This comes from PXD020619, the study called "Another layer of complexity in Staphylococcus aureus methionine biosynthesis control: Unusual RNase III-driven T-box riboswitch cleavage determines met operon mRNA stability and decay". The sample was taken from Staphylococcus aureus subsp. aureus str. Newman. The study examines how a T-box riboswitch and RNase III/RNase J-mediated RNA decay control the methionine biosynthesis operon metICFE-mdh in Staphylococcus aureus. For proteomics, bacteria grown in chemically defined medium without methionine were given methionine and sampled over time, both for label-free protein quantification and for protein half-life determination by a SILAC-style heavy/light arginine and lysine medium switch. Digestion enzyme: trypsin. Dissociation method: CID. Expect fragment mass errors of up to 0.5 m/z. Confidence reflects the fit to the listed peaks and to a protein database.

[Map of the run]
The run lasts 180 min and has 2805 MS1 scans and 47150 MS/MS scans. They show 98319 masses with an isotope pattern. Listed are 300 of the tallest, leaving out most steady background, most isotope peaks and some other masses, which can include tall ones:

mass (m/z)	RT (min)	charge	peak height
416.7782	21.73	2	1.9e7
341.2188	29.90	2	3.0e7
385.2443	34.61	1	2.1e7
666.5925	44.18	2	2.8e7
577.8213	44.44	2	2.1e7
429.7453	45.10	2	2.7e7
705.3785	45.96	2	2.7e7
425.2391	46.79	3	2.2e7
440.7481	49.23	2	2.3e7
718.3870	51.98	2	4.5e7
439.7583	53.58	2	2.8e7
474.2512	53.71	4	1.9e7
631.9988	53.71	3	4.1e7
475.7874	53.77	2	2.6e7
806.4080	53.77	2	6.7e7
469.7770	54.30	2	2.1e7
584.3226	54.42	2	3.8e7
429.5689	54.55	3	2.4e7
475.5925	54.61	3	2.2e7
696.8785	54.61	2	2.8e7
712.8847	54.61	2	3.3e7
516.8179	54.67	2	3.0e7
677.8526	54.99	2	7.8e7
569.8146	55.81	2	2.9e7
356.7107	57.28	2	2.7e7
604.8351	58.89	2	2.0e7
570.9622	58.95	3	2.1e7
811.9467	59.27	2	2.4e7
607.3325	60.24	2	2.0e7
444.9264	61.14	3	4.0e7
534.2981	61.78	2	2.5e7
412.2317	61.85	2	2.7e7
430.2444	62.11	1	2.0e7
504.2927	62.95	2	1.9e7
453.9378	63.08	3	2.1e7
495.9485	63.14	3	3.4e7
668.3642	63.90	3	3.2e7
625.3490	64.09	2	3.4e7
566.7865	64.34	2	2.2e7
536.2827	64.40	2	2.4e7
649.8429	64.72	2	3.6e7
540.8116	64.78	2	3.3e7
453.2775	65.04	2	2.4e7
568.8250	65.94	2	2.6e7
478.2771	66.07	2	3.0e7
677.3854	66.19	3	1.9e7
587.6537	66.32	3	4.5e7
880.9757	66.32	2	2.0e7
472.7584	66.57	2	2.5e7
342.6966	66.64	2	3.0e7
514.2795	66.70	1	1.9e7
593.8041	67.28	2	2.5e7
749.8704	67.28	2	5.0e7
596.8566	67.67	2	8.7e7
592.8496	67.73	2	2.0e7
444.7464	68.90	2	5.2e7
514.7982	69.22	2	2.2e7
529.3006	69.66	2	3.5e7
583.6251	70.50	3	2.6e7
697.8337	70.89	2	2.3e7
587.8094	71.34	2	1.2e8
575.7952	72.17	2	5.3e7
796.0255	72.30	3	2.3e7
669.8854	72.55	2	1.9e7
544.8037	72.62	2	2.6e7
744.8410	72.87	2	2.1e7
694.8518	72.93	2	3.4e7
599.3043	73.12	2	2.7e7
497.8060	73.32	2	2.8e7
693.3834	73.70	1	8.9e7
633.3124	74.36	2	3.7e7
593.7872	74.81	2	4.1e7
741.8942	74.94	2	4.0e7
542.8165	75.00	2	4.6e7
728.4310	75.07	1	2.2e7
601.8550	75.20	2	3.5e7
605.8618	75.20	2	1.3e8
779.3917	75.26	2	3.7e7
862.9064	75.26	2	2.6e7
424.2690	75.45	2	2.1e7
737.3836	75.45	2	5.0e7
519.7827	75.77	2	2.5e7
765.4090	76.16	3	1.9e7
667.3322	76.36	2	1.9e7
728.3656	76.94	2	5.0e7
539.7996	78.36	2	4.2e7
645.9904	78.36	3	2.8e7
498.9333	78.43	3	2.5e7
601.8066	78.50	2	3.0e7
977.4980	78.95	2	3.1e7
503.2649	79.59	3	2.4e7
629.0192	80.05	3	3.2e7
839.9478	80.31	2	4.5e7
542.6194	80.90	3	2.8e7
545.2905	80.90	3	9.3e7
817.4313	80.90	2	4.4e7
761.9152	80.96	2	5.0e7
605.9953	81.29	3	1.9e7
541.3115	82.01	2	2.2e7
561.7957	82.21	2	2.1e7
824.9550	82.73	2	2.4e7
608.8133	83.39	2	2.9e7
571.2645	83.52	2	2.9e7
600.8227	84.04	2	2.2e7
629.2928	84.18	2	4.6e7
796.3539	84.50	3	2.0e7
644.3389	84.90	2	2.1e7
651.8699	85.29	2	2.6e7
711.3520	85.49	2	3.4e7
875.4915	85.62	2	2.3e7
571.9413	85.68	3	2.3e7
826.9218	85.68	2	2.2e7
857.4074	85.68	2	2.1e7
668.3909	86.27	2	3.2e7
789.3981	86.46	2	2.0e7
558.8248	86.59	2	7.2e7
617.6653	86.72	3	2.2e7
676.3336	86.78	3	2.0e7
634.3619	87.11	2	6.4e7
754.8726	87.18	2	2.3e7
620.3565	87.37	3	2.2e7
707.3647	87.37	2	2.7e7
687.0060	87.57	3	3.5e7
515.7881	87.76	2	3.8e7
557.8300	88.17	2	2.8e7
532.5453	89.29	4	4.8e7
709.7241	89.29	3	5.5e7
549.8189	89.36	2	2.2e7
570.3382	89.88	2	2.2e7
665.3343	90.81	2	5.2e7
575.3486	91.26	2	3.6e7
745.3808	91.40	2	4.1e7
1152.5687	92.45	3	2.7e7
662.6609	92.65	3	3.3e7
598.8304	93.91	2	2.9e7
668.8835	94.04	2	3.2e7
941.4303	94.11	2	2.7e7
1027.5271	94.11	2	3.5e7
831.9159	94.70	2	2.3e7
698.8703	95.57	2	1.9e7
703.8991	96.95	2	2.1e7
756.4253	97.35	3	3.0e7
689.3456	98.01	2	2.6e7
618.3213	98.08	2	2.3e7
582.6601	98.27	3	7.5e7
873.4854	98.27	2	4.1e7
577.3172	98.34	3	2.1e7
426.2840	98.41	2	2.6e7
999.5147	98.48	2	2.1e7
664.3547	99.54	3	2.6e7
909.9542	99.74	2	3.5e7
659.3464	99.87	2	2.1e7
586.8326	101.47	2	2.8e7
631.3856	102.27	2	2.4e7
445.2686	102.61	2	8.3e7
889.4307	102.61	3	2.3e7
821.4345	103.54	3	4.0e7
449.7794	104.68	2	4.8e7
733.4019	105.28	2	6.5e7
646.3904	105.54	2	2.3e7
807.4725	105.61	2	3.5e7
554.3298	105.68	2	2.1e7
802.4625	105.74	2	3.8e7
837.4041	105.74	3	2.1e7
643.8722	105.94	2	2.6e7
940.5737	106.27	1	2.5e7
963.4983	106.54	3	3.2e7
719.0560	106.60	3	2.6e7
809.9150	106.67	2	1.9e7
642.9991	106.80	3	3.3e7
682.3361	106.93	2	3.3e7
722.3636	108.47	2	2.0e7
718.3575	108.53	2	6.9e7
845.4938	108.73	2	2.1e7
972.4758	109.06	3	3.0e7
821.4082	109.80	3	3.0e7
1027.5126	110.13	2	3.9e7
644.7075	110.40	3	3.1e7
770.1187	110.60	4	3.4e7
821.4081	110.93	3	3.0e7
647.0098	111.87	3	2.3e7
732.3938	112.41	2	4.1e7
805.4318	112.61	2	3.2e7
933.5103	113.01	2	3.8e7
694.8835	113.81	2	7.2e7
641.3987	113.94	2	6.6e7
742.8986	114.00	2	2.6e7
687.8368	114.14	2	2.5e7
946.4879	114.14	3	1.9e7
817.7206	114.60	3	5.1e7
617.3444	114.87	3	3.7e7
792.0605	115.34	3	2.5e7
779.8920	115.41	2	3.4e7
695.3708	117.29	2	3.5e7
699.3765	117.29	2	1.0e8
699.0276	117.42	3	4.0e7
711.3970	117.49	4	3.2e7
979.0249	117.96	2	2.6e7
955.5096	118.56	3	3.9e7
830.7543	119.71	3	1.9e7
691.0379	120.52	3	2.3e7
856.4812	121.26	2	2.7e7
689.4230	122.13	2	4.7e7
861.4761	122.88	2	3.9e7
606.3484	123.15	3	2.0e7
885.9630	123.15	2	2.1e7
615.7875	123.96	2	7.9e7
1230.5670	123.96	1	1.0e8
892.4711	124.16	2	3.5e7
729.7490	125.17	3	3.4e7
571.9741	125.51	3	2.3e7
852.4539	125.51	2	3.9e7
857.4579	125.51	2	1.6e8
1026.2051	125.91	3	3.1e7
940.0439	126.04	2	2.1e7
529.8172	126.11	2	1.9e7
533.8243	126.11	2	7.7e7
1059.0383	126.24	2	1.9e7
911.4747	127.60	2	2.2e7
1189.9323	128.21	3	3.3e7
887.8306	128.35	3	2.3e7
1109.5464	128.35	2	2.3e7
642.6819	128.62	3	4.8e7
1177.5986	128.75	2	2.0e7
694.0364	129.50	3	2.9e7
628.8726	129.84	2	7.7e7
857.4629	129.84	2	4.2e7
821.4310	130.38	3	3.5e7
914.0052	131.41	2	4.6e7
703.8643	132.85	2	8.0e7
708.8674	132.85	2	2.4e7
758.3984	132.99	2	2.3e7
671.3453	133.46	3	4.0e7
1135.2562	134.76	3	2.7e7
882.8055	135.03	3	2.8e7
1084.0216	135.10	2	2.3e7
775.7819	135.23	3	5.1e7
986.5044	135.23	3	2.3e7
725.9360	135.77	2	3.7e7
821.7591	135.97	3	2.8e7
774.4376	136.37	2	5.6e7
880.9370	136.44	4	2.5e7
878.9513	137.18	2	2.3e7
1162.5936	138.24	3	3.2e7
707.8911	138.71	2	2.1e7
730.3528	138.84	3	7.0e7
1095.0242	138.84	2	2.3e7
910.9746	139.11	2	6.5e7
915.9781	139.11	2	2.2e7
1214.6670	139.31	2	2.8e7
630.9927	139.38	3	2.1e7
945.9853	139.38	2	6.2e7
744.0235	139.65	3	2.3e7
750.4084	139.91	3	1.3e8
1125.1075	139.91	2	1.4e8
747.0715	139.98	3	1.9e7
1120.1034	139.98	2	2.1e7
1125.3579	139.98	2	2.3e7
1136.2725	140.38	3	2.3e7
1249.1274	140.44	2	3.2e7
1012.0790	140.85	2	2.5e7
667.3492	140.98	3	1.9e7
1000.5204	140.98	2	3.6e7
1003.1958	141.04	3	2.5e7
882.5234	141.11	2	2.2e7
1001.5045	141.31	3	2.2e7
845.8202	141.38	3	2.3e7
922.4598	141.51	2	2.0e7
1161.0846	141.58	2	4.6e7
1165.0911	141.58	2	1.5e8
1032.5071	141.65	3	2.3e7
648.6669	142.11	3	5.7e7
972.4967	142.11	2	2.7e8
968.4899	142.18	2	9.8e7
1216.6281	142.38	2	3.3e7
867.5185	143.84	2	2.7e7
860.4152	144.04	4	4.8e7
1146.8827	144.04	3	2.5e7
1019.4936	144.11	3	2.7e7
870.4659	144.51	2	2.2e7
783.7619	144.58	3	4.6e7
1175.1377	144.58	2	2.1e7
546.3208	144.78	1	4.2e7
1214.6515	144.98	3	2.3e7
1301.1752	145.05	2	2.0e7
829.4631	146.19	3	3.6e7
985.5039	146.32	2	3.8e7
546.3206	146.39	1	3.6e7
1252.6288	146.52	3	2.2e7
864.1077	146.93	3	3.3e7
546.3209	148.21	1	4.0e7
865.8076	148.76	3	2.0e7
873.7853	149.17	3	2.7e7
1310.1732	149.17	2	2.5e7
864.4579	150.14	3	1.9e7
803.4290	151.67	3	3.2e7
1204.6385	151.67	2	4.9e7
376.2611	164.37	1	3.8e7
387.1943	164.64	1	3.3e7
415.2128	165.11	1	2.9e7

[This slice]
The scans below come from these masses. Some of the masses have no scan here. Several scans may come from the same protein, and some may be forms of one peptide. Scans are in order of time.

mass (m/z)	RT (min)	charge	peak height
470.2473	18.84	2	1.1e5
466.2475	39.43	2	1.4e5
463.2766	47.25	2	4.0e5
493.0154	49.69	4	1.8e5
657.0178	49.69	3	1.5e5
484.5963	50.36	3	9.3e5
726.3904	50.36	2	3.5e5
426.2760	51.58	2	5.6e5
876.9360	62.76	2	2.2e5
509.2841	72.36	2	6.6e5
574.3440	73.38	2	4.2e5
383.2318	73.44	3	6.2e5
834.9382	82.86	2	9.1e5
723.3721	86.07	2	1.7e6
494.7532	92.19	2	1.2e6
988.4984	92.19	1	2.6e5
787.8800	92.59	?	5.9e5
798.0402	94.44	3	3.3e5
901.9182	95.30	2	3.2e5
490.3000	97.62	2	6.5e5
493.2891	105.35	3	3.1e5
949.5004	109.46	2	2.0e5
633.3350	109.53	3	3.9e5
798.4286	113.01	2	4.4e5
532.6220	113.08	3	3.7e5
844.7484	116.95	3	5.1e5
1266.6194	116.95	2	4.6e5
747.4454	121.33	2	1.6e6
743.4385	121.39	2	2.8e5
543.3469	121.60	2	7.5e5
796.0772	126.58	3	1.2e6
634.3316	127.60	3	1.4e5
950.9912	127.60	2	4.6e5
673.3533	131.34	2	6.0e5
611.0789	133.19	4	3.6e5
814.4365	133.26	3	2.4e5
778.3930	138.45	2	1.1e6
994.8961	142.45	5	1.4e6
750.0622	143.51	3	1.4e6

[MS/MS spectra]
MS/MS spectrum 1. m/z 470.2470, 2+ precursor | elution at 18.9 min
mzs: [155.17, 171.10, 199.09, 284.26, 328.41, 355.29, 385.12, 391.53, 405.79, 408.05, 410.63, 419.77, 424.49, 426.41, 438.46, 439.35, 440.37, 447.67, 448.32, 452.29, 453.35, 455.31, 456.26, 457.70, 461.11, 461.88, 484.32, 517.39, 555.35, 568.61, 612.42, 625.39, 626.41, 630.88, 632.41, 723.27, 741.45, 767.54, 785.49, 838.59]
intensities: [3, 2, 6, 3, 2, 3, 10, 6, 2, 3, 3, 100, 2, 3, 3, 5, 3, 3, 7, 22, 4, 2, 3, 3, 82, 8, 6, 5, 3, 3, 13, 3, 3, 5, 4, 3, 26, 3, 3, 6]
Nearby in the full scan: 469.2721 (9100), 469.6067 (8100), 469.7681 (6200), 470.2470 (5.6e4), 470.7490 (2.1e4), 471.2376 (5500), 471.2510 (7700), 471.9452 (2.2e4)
Candidate sequences:
#1 TPEQVTEK[Label:13C(6)15N(2)], probability 99%
Assignments: 155.17 -> y1, 171.10 -> a2, 199.09 -> b2, 284.26 -> y2, 385.12 -> y3, 419.77 -> y7^2, 456.26 -> b4, 461.11 -> p-18^2, 484.32 -> y4, 555.35 -> b5, 612.42 -> y5, 741.45 -> y6, 785.49 -> b7, 838.59 -> y7

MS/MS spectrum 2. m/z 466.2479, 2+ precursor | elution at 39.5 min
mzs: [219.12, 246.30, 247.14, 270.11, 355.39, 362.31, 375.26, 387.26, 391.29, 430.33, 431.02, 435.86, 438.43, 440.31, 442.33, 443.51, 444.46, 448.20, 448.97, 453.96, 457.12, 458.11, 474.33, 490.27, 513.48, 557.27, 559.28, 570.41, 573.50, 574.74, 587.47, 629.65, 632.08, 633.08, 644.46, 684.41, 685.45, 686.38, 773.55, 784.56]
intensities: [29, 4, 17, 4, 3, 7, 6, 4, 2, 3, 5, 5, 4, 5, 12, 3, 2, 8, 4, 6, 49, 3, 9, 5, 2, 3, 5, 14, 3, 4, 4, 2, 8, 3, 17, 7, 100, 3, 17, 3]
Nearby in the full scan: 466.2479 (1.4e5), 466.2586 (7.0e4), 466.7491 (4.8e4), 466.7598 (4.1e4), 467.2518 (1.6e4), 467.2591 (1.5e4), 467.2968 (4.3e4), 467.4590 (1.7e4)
Candidate sequences:
#1 FVDGASVAR[Label:13C(6)15N(4)], probability 99%
Assignments: 219.12 -> a2, 247.14 -> b2, 355.39 -> y3, 362.31 -> b3, 391.29 -> a4, 442.33 -> y4, 443.51 -> y4 13C, 457.12 -> p-18^2, 490.27 -> b5, 513.48 -> y5, 559.28 -> b6-18, 570.41 -> y6, 685.45 -> y7, 686.38 -> y7 13C, 784.56 -> y8

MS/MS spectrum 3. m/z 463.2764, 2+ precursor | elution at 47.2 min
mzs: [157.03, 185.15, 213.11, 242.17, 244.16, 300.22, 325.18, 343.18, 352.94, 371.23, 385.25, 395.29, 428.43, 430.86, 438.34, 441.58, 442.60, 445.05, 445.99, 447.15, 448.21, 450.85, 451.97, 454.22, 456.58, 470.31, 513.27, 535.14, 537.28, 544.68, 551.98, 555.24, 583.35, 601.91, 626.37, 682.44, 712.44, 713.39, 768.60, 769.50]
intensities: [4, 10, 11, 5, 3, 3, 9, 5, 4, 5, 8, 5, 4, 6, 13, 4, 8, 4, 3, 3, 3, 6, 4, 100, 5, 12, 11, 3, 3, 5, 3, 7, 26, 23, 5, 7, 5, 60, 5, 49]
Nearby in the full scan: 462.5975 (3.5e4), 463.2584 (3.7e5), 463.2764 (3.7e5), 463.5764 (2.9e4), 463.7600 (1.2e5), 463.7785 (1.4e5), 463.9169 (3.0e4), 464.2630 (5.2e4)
Candidate sequences:
#1 GVSVLVESK[Label:13C(6)15N(2)], probability 99%
Assignments: 157.03 -> b2, 242.17 -> y2, 244.16 -> b3, 325.18 -> b4-18, 343.18 -> b4, 371.23 -> y3, 385.25 -> y7^2, 438.34 -> b5-18, 454.22 -> p-18^2, 470.31 -> y4, 537.28 -> b6-18, 555.24 -> b6, 583.35 -> y5, 682.44 -> y6, 769.50 -> y7

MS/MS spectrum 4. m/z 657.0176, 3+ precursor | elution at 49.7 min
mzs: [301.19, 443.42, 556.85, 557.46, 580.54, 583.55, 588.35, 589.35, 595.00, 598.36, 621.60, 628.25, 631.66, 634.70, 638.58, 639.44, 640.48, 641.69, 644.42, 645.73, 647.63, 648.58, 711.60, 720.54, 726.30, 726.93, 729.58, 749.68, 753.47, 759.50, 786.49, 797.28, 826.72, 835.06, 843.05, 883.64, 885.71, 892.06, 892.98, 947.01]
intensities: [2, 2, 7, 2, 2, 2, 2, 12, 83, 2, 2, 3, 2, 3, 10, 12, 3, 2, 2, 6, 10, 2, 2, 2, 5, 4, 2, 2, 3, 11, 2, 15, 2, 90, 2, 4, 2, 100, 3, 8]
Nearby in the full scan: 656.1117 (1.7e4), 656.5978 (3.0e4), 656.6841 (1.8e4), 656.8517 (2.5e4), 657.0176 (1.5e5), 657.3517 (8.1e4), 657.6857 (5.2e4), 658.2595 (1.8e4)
Candidate sequences:
#1 SVNPNELNTDK[Label:13C(6)15N(2)]PSMLK[Label:13C(6)15N(2)]R[Label:13C(6)15N(4)], probability 99%
Assignments: 443.42 -> y7^2, 589.35 -> y15-18^3 or y15-17^3, 595.00 -> y15^3, 628.25 -> y16^3, 729.58 -> y12^2, 759.50 -> b14-18^2, 835.06 -> y14^2, 892.06 -> y15^2

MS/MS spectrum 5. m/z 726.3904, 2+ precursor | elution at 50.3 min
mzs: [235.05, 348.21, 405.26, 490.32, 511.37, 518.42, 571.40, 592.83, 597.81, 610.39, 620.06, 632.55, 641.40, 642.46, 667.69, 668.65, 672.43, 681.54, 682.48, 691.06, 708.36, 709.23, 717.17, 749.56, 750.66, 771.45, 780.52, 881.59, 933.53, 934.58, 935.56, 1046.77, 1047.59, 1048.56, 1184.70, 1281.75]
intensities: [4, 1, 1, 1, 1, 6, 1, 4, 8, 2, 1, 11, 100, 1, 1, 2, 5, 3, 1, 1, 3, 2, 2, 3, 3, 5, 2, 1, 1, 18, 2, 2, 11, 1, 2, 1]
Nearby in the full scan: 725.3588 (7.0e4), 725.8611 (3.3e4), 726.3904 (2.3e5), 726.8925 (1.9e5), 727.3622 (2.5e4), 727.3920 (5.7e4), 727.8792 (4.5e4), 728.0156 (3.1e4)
Candidate sequences:
#1 GIPHLYVTNNSTK[Label:13C(6)15N(2)], probability 99%
Assignments: 405.26 -> b4, 518.42 -> b5, 571.40 -> y5, 592.83 -> y10^2, 632.55 -> y11-18^2, 641.40 -> y11^2, 672.43 -> y6, 681.54 -> b6, 682.48 -> b6 13C, 771.45 -> y7, 780.52 -> b7, 881.59 -> b8, 934.58 -> y8, 935.56 -> y8 13C, 1047.59 -> y9, 1048.56 -> y9 13C

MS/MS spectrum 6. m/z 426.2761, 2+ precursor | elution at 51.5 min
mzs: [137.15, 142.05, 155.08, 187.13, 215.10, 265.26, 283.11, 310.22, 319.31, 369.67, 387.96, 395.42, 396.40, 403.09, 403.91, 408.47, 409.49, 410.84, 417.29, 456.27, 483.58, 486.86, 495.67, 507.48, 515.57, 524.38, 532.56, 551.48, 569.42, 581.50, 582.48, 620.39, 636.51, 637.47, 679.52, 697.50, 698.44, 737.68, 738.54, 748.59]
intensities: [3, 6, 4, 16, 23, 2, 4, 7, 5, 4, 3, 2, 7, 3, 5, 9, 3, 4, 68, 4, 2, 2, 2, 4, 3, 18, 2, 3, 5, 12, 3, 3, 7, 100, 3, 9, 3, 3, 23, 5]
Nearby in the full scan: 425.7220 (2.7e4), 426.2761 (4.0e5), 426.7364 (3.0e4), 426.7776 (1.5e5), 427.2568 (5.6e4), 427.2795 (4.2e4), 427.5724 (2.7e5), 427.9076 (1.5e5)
Candidate sequences:
#1 ITIQLQK[Label:13C(6)15N(2)], probability 99%
Assignments: 137.15 -> y1-18, 155.08 -> y1, 187.13 -> a2, 215.10 -> b2, 265.26 -> y2-18, 283.11 -> y2, 310.22 -> b3-18, 319.31 -> y5^2, 396.40 -> y3, 417.29 -> p-18^2, 456.27 -> b4, 524.38 -> y4, 551.48 -> b5-18, 569.42 -> b5, 620.39 -> y5-17, 637.47 -> y5, 679.52 -> b6-18, 697.50 -> b6, 698.44 -> b6 13C, 738.54 -> y6

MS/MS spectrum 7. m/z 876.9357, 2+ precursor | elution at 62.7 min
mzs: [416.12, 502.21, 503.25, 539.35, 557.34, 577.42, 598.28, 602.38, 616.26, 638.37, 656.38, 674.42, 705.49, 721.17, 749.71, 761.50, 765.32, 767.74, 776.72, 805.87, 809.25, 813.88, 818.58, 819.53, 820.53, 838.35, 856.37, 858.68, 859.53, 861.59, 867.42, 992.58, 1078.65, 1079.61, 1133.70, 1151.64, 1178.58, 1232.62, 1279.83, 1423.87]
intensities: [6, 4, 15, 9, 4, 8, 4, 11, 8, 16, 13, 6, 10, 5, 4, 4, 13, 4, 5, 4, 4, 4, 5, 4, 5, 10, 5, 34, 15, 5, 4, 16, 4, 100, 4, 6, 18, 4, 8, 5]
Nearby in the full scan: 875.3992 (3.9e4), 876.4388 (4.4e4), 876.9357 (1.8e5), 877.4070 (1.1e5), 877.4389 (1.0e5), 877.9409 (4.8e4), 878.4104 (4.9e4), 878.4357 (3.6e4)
Candidate sequences:
#1 VTEGSTVSINYVSGSSR[Label:13C(6)15N(4)], probability 99%
Assignments: 416.12 -> y4, 503.25 -> y5, 557.34 -> b6-18, 602.38 -> y6, 656.38 -> b7-18, 674.42 -> b7, 761.50 -> b8, 765.32 -> y7, 818.58 -> y16-18^2, 856.37 -> b9-18, 861.59 -> y8-18, 992.58 -> y9, 1079.61 -> y10, 1133.70 -> b11-18, 1151.64 -> b11, 1178.58 -> y11, 1232.62 -> b12-18, 1279.83 -> y12, 1423.87 -> y14

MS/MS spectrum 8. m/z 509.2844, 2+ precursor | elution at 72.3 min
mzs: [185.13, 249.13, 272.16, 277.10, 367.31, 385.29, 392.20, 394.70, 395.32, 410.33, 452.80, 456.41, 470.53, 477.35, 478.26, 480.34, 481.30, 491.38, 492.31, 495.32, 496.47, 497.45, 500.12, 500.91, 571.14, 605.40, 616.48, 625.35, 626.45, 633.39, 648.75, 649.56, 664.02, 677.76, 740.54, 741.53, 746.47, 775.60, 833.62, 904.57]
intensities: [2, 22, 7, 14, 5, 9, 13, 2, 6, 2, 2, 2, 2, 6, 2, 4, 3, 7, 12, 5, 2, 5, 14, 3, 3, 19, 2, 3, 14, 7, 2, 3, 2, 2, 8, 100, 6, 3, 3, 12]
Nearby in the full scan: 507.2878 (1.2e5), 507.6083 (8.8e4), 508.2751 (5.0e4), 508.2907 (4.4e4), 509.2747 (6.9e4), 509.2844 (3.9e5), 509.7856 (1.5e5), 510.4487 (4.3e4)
Candidate sequences:
#1 IYDLQLSR[Label:13C(6)15N(4)], probability 99%
Assignments: 185.13 -> y1, 249.13 -> a2, 272.16 -> y2, 277.10 -> b2, 367.31 -> y3-18, 385.29 -> y3, 392.20 -> b3, 452.80 -> y7^2, 477.35 -> a4, 495.32 -> y4-18, 496.47 -> y4-18 13C, 500.12 -> p-18^2, 605.40 -> a5, 626.45 -> y5, 633.39 -> b5, 741.53 -> y6, 746.47 -> b6, 833.62 -> b7, 904.57 -> y7

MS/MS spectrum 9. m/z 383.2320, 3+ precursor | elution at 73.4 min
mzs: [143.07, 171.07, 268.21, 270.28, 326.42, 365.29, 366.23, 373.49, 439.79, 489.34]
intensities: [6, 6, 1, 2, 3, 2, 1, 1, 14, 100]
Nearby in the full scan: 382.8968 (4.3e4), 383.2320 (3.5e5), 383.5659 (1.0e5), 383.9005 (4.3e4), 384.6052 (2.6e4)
Candidate sequences:
#1 GIVDLDTLK[Label:13C(6)15N(2)]R[Label:13C(6)15N(4)], probability 85%
Assignments: 143.07 -> a2, 171.07 -> b2, 439.79 -> y7^2, 489.34 -> y8^2

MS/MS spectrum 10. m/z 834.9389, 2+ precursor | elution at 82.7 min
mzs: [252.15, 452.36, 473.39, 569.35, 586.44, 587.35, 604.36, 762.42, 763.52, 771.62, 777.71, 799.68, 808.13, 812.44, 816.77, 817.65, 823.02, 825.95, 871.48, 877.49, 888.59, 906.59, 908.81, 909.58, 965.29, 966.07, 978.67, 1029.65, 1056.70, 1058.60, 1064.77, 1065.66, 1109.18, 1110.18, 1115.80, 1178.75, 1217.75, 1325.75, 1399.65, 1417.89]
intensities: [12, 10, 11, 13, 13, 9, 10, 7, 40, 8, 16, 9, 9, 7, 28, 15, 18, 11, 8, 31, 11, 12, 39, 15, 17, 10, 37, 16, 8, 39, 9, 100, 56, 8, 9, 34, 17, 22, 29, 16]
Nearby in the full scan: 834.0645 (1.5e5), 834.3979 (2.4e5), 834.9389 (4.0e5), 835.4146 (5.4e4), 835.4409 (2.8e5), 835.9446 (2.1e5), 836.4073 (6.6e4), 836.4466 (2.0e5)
Candidate sequences:
#1 NGATFISTNPDVSIPK[Label:13C(6)15N(2)], probability 99%
Assignments: 252.15 -> y2, 452.36 -> y4, 473.39 -> b5-18, 586.44 -> b6-18, 604.36 -> b6, 763.52 -> y7, 825.95 -> p-18^2, 877.49 -> y8, 888.59 -> b9-18, 906.59 -> b9, 978.67 -> y9, 1065.66 -> y10, 1178.75 -> y11, 1217.75 -> b12, 1325.75 -> y12, 1399.65 -> b14-18, 1417.89 -> b14

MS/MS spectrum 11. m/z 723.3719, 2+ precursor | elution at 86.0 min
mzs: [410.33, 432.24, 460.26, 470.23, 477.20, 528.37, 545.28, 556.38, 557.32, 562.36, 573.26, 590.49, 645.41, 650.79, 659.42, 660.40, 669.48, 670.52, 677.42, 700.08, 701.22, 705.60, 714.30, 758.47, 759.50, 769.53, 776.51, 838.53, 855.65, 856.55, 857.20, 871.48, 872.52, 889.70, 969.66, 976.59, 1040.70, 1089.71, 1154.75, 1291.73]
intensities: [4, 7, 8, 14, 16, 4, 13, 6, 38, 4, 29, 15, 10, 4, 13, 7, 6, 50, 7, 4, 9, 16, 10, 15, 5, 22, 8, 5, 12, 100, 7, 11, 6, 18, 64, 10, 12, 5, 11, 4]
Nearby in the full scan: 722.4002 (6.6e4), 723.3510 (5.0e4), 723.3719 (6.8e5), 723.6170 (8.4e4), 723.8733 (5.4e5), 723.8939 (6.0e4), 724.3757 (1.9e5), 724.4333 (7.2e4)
Candidate sequences:
#1 GAYNAISVLSDEAK[Label:13C(6)15N(2)], probability 99%
Assignments: 460.26 -> b5-17, 470.23 -> y4, 477.20 -> b5, 557.32 -> y5, 562.36 -> a6, 573.26 -> b6-17, 590.49 -> b6, 659.42 -> b7-18 or y12^2, 670.52 -> y6, 677.42 -> b7, 714.30 -> p-18^2, 758.47 -> b8-18, 769.53 -> y7, 776.51 -> b8, 838.53 -> y8-18, 856.55 -> y8, 871.48 -> b9-18, 889.70 -> b9, 969.66 -> y9, 976.59 -> b10, 1040.70 -> y10, 1154.75 -> y11, 1291.73 -> b13

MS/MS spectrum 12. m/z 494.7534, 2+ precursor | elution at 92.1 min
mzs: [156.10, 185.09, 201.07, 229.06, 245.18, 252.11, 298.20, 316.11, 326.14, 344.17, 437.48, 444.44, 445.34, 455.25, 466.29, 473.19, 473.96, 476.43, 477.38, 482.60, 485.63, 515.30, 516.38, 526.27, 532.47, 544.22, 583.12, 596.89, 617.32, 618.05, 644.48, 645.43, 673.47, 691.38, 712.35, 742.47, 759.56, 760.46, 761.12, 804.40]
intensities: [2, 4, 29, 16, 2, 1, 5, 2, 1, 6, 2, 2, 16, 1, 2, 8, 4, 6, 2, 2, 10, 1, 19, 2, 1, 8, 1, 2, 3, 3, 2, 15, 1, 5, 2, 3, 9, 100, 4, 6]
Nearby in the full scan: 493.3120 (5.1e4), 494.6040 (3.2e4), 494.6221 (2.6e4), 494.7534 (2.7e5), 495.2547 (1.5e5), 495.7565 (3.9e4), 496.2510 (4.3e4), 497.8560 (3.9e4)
Candidate sequences:
#1 DIDEAFLR[Label:13C(6)15N(4)], probability 99%
Assignments: 185.09 -> y1, 201.07 -> a2, 229.06 -> b2, 298.20 -> y2, 316.11 -> a3, 344.17 -> b3, 437.48 -> y7^2, 445.34 -> y3, 473.19 -> b4, 485.63 -> p-18^2, 516.38 -> y4, 544.22 -> b5, 645.43 -> y5, 691.38 -> b6, 742.47 -> y6-18, 760.46 -> y6, 804.40 -> b7

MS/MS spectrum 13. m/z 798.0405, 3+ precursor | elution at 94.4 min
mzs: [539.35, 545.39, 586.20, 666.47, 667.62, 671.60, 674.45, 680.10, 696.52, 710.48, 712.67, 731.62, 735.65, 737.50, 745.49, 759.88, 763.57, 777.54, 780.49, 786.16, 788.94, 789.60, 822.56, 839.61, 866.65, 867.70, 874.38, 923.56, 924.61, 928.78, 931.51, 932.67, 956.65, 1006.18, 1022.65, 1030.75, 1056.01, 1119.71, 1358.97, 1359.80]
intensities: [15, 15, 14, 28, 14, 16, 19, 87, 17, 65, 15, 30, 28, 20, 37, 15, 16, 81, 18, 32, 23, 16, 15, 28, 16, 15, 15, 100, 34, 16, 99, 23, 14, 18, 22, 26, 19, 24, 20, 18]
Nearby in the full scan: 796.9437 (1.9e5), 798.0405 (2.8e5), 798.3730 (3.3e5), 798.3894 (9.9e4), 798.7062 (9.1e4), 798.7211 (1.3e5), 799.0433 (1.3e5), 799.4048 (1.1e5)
Candidate sequences:
#1 LSDVDEYNQEFNVEPGNSLSK[Label:13C(6)15N(2)], probability 70%
Assignments: 539.35 -> y5-17, 710.48 -> y7, 777.54 -> b13^2, 786.16 -> y14^2, 839.61 -> y8, 1119.71 -> b20^2

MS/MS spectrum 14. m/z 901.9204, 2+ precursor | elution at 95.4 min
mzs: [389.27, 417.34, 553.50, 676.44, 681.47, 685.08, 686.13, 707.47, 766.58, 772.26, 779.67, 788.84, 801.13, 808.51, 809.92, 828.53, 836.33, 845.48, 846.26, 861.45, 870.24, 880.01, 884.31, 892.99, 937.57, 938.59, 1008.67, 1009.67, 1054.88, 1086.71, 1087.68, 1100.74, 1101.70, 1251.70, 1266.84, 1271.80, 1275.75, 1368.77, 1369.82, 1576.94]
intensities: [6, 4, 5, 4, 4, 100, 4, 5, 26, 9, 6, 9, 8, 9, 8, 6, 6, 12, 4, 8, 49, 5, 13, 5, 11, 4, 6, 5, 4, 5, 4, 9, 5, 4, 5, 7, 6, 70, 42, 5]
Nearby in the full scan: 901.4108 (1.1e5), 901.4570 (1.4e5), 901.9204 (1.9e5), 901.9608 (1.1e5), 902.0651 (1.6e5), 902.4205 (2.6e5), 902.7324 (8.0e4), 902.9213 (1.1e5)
Candidate sequences:
#1 LASYPGNYESYIEMR[Label:13C(6)15N(4)], probability 99%
Assignments: 417.34 -> b4-18, 685.08 -> y11^2, 766.58 -> y12^2, 808.51 -> y6, 809.92 -> y13^2, 845.48 -> y14^2, 892.99 -> p-18^2, 937.57 -> y7, 938.59 -> y7 13C, 1100.74 -> y8, 1101.70 -> y8 13C, 1271.80 -> y10, 1368.77 -> y11, 1369.82 -> y11 13C

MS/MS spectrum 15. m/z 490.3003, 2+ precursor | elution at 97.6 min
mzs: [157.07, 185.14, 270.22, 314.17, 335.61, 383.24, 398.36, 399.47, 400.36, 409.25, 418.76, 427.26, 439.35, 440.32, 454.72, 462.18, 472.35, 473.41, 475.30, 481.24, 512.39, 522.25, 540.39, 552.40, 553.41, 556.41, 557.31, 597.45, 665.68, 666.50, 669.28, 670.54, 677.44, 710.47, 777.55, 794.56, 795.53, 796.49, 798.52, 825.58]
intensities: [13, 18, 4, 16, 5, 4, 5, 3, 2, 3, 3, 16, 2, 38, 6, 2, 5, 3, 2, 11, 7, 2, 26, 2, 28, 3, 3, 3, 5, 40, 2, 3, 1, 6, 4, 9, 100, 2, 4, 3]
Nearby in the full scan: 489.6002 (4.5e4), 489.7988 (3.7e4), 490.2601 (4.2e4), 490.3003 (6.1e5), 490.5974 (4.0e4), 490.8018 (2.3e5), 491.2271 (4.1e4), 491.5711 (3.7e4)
Candidate sequences:
#1 ALEILGLDK[Label:13C(6)15N(2)], probability 99%
Assignments: 157.07 -> a2, 185.14 -> b2, 270.22 -> y2, 314.17 -> b3, 383.24 -> y3, 398.36 -> y7^2, 409.25 -> b4-18, 427.26 -> b4, 440.32 -> y4, 481.24 -> p-18^2, 512.39 -> a5, 540.39 -> b5, 553.41 -> y5, 597.45 -> b6, 666.50 -> y6, 710.47 -> b7, 777.55 -> y7-18, 795.53 -> y7, 796.49 -> y7 13C, 825.58 -> b8

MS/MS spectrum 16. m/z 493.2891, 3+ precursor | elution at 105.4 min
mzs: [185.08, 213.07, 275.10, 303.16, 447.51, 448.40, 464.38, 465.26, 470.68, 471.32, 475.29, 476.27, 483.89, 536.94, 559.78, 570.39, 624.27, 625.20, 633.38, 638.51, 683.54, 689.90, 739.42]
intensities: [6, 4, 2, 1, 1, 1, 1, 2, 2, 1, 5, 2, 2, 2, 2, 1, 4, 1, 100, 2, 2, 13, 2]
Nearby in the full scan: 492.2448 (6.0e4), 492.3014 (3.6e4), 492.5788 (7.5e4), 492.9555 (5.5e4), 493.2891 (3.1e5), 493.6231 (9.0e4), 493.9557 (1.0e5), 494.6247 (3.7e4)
Candidate sequences:
#1 VLFEHLTEIIQK[Label:13C(6)15N(2)], probability 90%
Assignments: 185.08 -> a2, 213.07 -> b2, 559.78 -> y9^2, 624.27 -> y10-18^2, 633.38 -> y10^2, 689.90 -> y11^2

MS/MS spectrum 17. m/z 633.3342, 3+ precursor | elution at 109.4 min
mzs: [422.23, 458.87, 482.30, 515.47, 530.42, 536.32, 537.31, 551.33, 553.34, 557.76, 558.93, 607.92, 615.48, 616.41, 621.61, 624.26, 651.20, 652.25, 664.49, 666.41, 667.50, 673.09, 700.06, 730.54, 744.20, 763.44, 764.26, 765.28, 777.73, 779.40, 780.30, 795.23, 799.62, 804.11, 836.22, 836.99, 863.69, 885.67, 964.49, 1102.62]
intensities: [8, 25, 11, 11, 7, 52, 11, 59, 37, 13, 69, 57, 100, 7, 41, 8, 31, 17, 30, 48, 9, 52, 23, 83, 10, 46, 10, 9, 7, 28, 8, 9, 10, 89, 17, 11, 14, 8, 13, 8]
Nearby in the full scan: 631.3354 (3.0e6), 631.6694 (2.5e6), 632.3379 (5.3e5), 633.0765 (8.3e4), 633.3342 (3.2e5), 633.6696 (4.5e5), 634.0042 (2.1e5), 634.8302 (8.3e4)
Candidate sequences:
#1 QYFDDLSLHIIAAQQK[Label:13C(6)15N(2)], probability 99%
Assignments: 422.23 -> b3-17, 458.87 -> y8^2, 482.30 -> y4, 515.47 -> y9^2, 530.42 -> y14-18^3, 551.33 -> b9-18^2, 553.34 -> y5, 558.93 -> y10^2, 607.92 -> b10-18^2, 615.48 -> y11^2, 651.20 -> b5-18, 666.41 -> y6, 667.50 -> y6 13C, 673.09 -> y12^2, 700.06 -> b12-18^2, 730.54 -> y13^2, 744.20 -> b13^2, 779.40 -> y7, 780.30 -> y7 13C, 799.62 -> b14-18^2, 804.11 -> y14^2, 863.69 -> b15-18^2, 885.67 -> y15^2, 964.49 -> b8-18, 1102.62 -> b9-17

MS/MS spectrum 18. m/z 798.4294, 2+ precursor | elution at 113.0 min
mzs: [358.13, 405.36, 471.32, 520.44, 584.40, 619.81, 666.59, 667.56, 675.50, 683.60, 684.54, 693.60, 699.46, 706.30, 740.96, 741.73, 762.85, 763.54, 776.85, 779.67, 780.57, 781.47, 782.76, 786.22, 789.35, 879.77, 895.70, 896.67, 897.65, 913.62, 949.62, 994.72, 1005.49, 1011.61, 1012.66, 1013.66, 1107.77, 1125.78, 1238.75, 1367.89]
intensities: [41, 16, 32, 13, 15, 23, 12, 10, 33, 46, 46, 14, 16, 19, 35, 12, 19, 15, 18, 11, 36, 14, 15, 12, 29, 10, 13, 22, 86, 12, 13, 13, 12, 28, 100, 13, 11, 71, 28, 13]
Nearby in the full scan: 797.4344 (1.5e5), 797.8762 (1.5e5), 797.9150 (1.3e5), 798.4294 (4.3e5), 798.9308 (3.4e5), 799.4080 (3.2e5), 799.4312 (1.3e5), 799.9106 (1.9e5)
Candidate sequences:
#1 DIELLDTLYDK[Label:13C(6)15N(2)]NK[Label:13C(6)15N(2)], probability 99%
Assignments: 358.13 -> b3, 405.36 -> y3, 471.32 -> b4, 520.44 -> y4, 584.40 -> b5, 675.50 -> y11-18^2, 683.60 -> y5, 684.54 -> y11^2, 699.46 -> b6, 740.96 -> y12^2, 789.35 -> p-18^2, 897.65 -> y7, 913.62 -> b8, 1012.66 -> y8, 1013.66 -> y8 13C, 1107.77 -> y9-18, 1125.78 -> y9, 1238.75 -> y10, 1367.89 -> y11

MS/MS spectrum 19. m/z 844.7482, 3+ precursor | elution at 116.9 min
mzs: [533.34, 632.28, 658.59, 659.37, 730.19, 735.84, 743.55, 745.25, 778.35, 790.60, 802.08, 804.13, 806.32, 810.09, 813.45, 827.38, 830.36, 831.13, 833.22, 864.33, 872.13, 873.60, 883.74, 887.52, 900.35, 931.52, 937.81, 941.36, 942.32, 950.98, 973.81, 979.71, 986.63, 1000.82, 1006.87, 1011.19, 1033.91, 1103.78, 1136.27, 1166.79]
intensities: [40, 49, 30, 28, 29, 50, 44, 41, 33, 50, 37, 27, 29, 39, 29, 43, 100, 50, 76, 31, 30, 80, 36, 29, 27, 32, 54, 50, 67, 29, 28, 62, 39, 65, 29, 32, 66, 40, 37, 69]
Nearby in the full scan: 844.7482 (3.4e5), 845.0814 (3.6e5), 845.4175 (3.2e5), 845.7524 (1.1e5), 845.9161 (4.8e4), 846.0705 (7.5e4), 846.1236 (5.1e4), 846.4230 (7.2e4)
Candidate sequences:
#1 GDNPQFMAQEVQSNIQLVNTYK[Label:13C(6)15N(2)], probability 90%
Assignments: 533.34 -> y4, 632.28 -> y5, 658.59 -> y11^2, 745.25 -> y6, 830.36 -> b15^2, 872.13 -> y15^2, 873.60 -> y7, 937.81 -> y16^2, 950.98 -> b17^2, 986.63 -> y8, 1000.82 -> b18^2, 1011.19 -> y17^2

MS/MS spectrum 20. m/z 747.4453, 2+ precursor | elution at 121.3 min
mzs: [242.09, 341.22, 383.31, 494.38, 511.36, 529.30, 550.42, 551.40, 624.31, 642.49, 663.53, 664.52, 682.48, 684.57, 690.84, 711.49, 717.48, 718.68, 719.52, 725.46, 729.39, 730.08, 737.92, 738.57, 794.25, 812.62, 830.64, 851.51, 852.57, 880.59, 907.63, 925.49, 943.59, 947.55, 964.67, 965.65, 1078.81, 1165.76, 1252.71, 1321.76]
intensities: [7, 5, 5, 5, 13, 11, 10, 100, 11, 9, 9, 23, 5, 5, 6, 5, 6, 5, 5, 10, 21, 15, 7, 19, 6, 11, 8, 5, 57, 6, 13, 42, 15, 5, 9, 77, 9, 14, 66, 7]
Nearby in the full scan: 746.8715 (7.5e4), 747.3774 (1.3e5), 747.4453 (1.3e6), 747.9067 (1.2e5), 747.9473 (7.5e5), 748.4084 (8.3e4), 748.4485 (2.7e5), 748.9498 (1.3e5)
Candidate sequences:
#1 IQSSILTSIPLWK[Label:13C(6)15N(2)], probability 99%
Assignments: 242.09 -> b2, 341.22 -> y2, 511.36 -> b5-18, 529.30 -> b5, 551.40 -> y4, 624.31 -> b6-18, 642.49 -> b6, 664.52 -> y5, 690.84 -> y12^2, 725.46 -> b7-18, 738.57 -> p-18^2, 812.62 -> b8-18, 830.64 -> b8, 852.57 -> y7, 925.49 -> b9-18, 943.59 -> b9, 947.55 -> y8-18, 965.65 -> y8, 1078.81 -> y9, 1165.76 -> y10, 1252.71 -> y11, 1321.76 -> b12-18

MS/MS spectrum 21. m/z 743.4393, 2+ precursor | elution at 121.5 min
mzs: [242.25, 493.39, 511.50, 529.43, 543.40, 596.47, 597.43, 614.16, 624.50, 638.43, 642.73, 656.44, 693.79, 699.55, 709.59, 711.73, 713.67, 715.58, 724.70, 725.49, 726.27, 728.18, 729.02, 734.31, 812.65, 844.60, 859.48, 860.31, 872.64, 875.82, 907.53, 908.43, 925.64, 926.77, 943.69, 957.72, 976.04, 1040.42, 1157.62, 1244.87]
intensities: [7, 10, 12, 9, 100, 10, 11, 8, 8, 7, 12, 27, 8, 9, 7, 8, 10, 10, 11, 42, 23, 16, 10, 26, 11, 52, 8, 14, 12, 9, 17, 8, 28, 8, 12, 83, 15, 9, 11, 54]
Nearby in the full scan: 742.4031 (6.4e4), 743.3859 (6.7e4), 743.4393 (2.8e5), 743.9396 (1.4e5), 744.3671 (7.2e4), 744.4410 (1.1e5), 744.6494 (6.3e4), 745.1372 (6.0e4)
Against scan 20, this peptide measures about 8.01 Da lighter. The peaks in common include that scan's b2, b5 and b9. Shifted by that mass: scan 20's y4 to 543.40, y5 to 656.44, y7 to 844.60, y8 to 957.72, y11 to 1244.87.
Candidate sequences:
#1 IQSSILTSIPLWK, probability 99%
Assignments: 242.25 -> b2, 511.50 -> b5-18, 529.43 -> b5, 543.40 -> y4, 614.16 -> y11-18^2, 624.50 -> b6-18, 638.43 -> y5-18, 656.44 -> y5, 715.58 -> a7, 725.49 -> b7-18, 812.65 -> b8-18, 844.60 -> y7, 925.64 -> b9-18, 943.69 -> b9, 957.72 -> y8, 1244.87 -> y11

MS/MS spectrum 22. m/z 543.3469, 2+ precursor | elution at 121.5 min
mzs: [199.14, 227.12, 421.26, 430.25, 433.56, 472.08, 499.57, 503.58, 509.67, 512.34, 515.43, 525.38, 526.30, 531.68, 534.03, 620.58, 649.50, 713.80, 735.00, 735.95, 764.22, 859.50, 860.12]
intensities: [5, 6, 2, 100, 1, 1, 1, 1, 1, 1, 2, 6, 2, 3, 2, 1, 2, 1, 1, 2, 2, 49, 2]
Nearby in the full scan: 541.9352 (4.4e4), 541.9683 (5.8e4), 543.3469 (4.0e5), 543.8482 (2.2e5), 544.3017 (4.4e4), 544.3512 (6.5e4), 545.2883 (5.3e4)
Candidate sequences:
#1 LIPLTFFVK[Label:13C(6)15N(2)], probability 40%
Assignments: 199.14 -> a2, 227.12 -> b2, 421.26 -> y7-18^2, 430.25 -> y7^2, 649.50 -> y5, 859.50 -> y7

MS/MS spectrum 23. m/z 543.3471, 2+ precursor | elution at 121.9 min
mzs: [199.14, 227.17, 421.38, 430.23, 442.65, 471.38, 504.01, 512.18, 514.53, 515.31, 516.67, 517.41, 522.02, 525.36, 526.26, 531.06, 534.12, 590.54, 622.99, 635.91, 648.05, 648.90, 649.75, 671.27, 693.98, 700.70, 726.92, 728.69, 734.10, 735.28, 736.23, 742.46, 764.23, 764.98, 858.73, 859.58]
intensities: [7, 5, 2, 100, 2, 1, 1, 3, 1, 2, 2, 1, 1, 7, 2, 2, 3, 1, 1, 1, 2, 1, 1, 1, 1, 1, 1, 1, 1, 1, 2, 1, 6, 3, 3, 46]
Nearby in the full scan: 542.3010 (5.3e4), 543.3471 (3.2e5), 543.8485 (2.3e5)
Candidate sequences: not identified

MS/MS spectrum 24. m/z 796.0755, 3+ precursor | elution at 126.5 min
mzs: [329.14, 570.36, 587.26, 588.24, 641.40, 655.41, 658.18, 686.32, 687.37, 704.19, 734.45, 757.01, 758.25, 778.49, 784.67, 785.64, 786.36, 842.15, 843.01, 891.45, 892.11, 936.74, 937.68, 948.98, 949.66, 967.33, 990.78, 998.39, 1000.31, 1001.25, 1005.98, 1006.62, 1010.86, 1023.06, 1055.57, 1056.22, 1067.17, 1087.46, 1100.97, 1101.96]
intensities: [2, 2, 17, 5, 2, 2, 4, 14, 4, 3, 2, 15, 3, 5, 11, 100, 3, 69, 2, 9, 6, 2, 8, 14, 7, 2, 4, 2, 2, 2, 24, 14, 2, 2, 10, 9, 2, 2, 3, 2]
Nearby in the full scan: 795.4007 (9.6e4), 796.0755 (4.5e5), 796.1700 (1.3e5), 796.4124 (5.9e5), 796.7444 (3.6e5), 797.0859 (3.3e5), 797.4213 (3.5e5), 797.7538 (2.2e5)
Candidate sequences:
#1 EFVNDVLGPQDDITK[Label:13C(6)15N(2)]FEYLK[Label:13C(6)15N(2)], probability 90%
Assignments: 587.26 -> b5-18, 686.32 -> b6-18, 757.01 -> y12^2, 785.64 -> y13^2, 842.15 -> y14^2, 891.45 -> y15^2, 948.98 -> y16^2, 1005.98 -> y17^2, 1055.57 -> y18^2

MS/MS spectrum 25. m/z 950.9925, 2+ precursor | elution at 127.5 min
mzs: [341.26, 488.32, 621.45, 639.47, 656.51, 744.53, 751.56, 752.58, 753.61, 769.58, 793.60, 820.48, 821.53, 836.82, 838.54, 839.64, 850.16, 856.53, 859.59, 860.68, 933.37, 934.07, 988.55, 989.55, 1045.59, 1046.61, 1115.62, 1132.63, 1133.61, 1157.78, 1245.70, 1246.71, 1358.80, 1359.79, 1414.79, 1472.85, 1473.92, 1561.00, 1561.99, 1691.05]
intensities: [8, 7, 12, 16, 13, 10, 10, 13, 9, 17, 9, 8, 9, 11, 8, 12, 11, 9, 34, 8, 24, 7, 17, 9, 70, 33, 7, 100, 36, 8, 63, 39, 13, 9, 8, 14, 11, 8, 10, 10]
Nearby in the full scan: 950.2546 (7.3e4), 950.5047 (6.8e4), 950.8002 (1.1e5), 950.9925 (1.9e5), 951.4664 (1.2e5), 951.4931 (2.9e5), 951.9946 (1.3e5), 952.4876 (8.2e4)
Candidate sequences:
#1 TTLLNILSGEDQQFEGK[Label:13C(6)15N(2)], probability 99%
Assignments: 341.26 -> y3, 488.32 -> y4, 639.47 -> b6-17, 656.51 -> b6, 744.53 -> y6, 751.56 -> b7-18, 752.58 -> b7-17, 769.58 -> b7, 793.60 -> y14^2, 838.54 -> b8-18, 839.64 -> b8-17, 850.16 -> y15^2, 856.53 -> b8, 859.59 -> y7, 860.68 -> y7 13C, 988.55 -> y8, 989.55 -> y8 13C, 1045.59 -> y9, 1046.61 -> y9 13C, 1115.62 -> y10-17, 1132.63 -> y10, 1133.61 -> y10 13C, 1157.78 -> b11, 1245.70 -> y11, 1246.71 -> y11 13C, 1358.80 -> y12, 1359.79 -> y12 13C, 1472.85 -> y13, 1473.92 -> y13 13C, 1561.00 -> b14

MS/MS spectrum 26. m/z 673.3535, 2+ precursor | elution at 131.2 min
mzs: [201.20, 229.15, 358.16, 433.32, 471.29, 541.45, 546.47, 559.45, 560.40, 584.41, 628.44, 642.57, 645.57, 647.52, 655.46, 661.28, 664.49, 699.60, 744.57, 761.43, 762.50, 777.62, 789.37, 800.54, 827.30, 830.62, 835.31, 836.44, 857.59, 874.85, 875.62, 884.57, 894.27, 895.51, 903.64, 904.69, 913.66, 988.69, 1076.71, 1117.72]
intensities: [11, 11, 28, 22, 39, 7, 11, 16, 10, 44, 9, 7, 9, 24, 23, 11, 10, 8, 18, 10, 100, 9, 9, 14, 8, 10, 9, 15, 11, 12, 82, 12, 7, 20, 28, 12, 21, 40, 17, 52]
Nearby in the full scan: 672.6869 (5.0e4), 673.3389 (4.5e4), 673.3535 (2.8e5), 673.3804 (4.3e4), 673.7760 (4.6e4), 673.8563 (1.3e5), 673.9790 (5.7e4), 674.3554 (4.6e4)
Compared with scan 18, this peptide measures about 250.15 Da lighter. Shared peaks include scan 18's b3, b4, b5, b6 and b8. Shifted by that mass: scan 18's y5 to 433.32 (y3 here), y7 to 647.52 (y5 here), y8 to 762.50 (y6 here), y9 to 875.62 (y7 here), y10 to 988.69 (y8 here).
Candidate sequences:
#1 DIELLDTLYDK[Label:13C(6)15N(2)], probability 99%
Assignments: 201.20 -> a2, 229.15 -> b2, 358.16 -> b3, 433.32 -> y3, 471.29 -> b4, 546.47 -> y4, 559.45 -> y9^2, 584.41 -> b5, 647.52 -> y5, 664.49 -> p-18^2, 699.60 -> b6, 744.57 -> y6-18, 762.50 -> y6, 800.54 -> b7, 857.59 -> y7-18, 875.62 -> y7, 895.51 -> b8-18, 913.66 -> b8, 988.69 -> y8, 1076.71 -> b9, 1117.72 -> y9

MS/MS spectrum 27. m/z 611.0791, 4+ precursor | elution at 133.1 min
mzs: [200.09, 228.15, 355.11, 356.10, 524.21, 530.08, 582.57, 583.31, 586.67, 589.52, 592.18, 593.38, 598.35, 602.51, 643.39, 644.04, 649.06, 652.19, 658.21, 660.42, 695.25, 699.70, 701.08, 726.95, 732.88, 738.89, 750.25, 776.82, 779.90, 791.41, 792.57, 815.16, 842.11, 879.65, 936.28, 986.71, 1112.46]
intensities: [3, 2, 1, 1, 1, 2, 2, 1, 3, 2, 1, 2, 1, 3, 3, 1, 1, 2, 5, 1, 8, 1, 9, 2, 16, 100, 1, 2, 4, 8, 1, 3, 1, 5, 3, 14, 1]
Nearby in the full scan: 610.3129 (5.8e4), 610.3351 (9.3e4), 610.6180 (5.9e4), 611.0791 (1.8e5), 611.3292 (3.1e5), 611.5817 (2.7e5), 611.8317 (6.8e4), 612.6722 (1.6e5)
Candidate sequences:
#1 NIIETIEETLIIQQHGR[Label:13C(6)15N(4)]EER[Label:13C(6)15N(4)], probability 99%
Assignments: 200.09 -> a2, 643.39 -> y10^2, 658.21 -> y16^3, 695.25 -> y17-18^3, 701.08 -> y17^3, 732.88 -> y18-18^3, 738.89 -> y18^3, 815.16 -> y13^2, 936.28 -> y15^2, 986.71 -> y16^2

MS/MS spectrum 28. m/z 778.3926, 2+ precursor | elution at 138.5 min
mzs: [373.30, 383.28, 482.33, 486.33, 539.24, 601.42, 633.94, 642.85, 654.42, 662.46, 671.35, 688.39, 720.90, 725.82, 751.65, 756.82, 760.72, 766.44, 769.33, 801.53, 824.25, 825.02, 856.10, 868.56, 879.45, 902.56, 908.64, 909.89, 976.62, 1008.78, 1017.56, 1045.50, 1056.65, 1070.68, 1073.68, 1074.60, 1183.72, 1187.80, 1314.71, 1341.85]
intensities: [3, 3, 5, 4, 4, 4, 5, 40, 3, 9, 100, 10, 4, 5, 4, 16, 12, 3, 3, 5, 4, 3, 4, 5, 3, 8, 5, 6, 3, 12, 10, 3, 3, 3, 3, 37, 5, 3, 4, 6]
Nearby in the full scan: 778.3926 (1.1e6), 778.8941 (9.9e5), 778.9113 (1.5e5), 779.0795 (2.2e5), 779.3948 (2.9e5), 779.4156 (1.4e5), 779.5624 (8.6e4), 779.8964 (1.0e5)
Candidate sequences:
#1 DVGPIGDTLSDLMSK[Label:13C(6)15N(2)], probability 99%
Assignments: 373.30 -> y3, 482.33 -> b5, 486.33 -> y4, 539.24 -> b6, 601.42 -> y5, 633.94 -> y12-18^2, 642.85 -> y12^2, 654.42 -> b7, 662.46 -> y13-18^2, 671.35 -> y13^2 or y6-17, 688.39 -> y6, 720.90 -> y14^2, 801.53 -> y7, 868.56 -> b9, 902.56 -> y8, 1017.56 -> y9, 1056.65 -> y10-18, 1070.68 -> b11, 1074.60 -> y10, 1183.72 -> b12, 1187.80 -> y11, 1314.71 -> b13, 1341.85 -> y13

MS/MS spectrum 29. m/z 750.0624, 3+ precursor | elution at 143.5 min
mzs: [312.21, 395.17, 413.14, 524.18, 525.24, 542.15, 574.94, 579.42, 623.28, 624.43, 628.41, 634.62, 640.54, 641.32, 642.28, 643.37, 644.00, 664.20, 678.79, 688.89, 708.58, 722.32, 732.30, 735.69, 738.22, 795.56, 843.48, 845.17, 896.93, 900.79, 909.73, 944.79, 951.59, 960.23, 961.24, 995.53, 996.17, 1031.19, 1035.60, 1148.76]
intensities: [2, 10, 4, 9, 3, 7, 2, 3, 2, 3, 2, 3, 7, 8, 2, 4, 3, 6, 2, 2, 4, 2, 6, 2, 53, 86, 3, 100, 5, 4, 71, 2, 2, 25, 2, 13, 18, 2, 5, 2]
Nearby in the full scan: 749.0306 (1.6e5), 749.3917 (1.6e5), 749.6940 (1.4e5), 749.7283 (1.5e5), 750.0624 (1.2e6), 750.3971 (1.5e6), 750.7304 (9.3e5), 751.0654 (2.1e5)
Candidate sequences:
#1 EEATEVVNEVITLLEEK[Label:13C(6)15N(2)]ER[Label:13C(6)15N(4)], probability 99%
Assignments: 312.21 -> b3-18, 413.14 -> b4-18, 574.94 -> y9^2, 579.42 -> y4, 624.43 -> y10^2, 641.32 -> b6-18, 642.28 -> b6-18 13C, 688.89 -> y11^2, 708.58 -> y5, 795.56 -> y13^2, 845.17 -> y14^2, 909.73 -> y15^2, 960.23 -> y16^2, 995.53 -> y17^2, 1035.60 -> y8, 1148.76 -> y9

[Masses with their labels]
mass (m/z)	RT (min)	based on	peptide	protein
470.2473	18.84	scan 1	TPEQVTEK[Label:13C(6)15N(2)]	nagD
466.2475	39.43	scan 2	FVDGASVAR[Label:13C(6)15N(4)]	ilvA
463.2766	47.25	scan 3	GVSVLVESK[Label:13C(6)15N(2)]	purR
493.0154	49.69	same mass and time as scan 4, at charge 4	SVNPNELNTDK[Label:13C(6)15N(2)]PSMLK[Label:13C(6)15N(2)]R[Label:13C(6)15N(4)]	SAV1406
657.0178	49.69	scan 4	SVNPNELNTDK[Label:13C(6)15N(2)]PSMLK[Label:13C(6)15N(2)]R[Label:13C(6)15N(4)]	SAV1406
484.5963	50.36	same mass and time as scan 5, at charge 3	GIPHLYVTNNSTK[Label:13C(6)15N(2)]	nagD
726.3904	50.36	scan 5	GIPHLYVTNNSTK[Label:13C(6)15N(2)]	nagD
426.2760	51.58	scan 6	ITIQLQK[Label:13C(6)15N(2)]	SAV1406
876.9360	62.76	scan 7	VTEGSTVSINYVSGSSR[Label:13C(6)15N(4)]	purR
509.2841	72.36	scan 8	IYDLQLSR[Label:13C(6)15N(4)]	SAV1406
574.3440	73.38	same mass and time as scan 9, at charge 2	GIVDLDTLK[Label:13C(6)15N(2)]R[Label:13C(6)15N(4)]	SAV1406
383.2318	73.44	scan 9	GIVDLDTLK[Label:13C(6)15N(2)]R[Label:13C(6)15N(4)]	SAV1406
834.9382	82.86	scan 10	NGATFISTNPDVSIPK[Label:13C(6)15N(2)]	nagD
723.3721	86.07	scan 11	GAYNAISVLSDEAK[Label:13C(6)15N(2)]	ilvA
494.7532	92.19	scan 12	DIDEAFLR[Label:13C(6)15N(4)]	ilvA
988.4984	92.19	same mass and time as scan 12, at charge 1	DIDEAFLR[Label:13C(6)15N(4)]	ilvA
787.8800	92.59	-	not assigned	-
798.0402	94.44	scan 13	LSDVDEYNQEFNVEPGNSLSK[Label:13C(6)15N(2)] (uncertain)	purR, if the peptide is right
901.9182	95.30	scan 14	LASYPGNYESYIEMR[Label:13C(6)15N(4)]	ABC transporter, ATP-binding protein (A0A0H3K7H8)
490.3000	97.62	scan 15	ALEILGLDK[Label:13C(6)15N(2)]	nagD
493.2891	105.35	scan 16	VLFEHLTEIIQK[Label:13C(6)15N(2)]	ABC transporter, ATP-binding protein (A0A0H3K7H8)
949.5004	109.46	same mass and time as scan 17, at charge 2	QYFDDLSLHIIAAQQK[Label:13C(6)15N(2)]	SAV1406
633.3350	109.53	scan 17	QYFDDLSLHIIAAQQK[Label:13C(6)15N(2)]	SAV1406
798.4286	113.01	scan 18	DIELLDTLYDK[Label:13C(6)15N(2)]NK[Label:13C(6)15N(2)]	SAV1406
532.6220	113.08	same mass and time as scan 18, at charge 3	DIELLDTLYDK[Label:13C(6)15N(2)]NK[Label:13C(6)15N(2)]	SAV1406
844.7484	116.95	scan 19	GDNPQFMAQEVQSNIQLVNTYK[Label:13C(6)15N(2)]	cap5A (or a close relative)
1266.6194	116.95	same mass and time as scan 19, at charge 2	GDNPQFMAQEVQSNIQLVNTYK[Label:13C(6)15N(2)]	cap5A (or a close relative)
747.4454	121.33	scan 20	IQSSILTSIPLWK[Label:13C(6)15N(2)]	SAV1406
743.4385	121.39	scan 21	IQSSILTSIPLWK	SAV1406
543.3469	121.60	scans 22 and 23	LIPLTFFVK[Label:13C(6)15N(2)] (only a guess)	purR, if the peptide is right
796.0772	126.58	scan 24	EFVNDVLGPQDDITK[Label:13C(6)15N(2)]FEYLK[Label:13C(6)15N(2)]	ilvA
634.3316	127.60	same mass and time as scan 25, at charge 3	TTLLNILSGEDQQFEGK[Label:13C(6)15N(2)]	ABC transporter, ATP-binding protein (A0A0H3K7H8)
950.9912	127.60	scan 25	TTLLNILSGEDQQFEGK[Label:13C(6)15N(2)]	ABC transporter, ATP-binding protein (A0A0H3K7H8)
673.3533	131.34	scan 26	DIELLDTLYDK[Label:13C(6)15N(2)]	SAV1406
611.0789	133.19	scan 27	NIIETIEETLIIQQHGR[Label:13C(6)15N(4)]EER[Label:13C(6)15N(4)]	SAV1406
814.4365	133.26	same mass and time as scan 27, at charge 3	NIIETIEETLIIQQHGR[Label:13C(6)15N(4)]EER[Label:13C(6)15N(4)]	SAV1406
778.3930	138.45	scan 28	DVGPIGDTLSDLMSK[Label:13C(6)15N(2)]	SAV1406
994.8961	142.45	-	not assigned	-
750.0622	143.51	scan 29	EEATEVVNEVITLLEEK[Label:13C(6)15N(2)]ER[Label:13C(6)15N(4)]	purR

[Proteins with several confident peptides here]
- Scans 1, 5, 10 and 15: 4 peptides of Acid sugar phosphatase (nagD, Q99VE8). These scans cover residues 36-56, 139-154 and 191-199 of its 259 residues.
- Scans 2, 11, 12 and 24: 4 peptides of L-threonine dehydratase biosynthetic IlvA (ilvA, Q99SJ1). These scans cover residues 11-18, 59-72, 240-248 and 354-373 of its 422 residues.
- Scans 3, 7 and 29: 3 peptides of Pur operon repressor (purR, A0A0H3KB19). These scans cover residues 78-96, 165-181 and 228-236 of its 274 residues. Scans 13 and 22 may belong here too.
- Scans 4, 6, 8, 9, 17, 18, 20, 21, 26, 27 and 28: 10 peptides of TelA-like protein SAV1406 (SAV1406, P60107). These scans cover residues 81-95, 98-114, 140-146, 154-182, 224-231, 255-267, 318-327 and 331-350 of its 378 residues.
- Scans 14, 16 and 25: 3 peptides of ABC transporter, ATP-binding protein (NWMN_0688, A0A0H3K7H8). These scans cover residues 234-248, 334-345 and 360-376 of its 627 residues.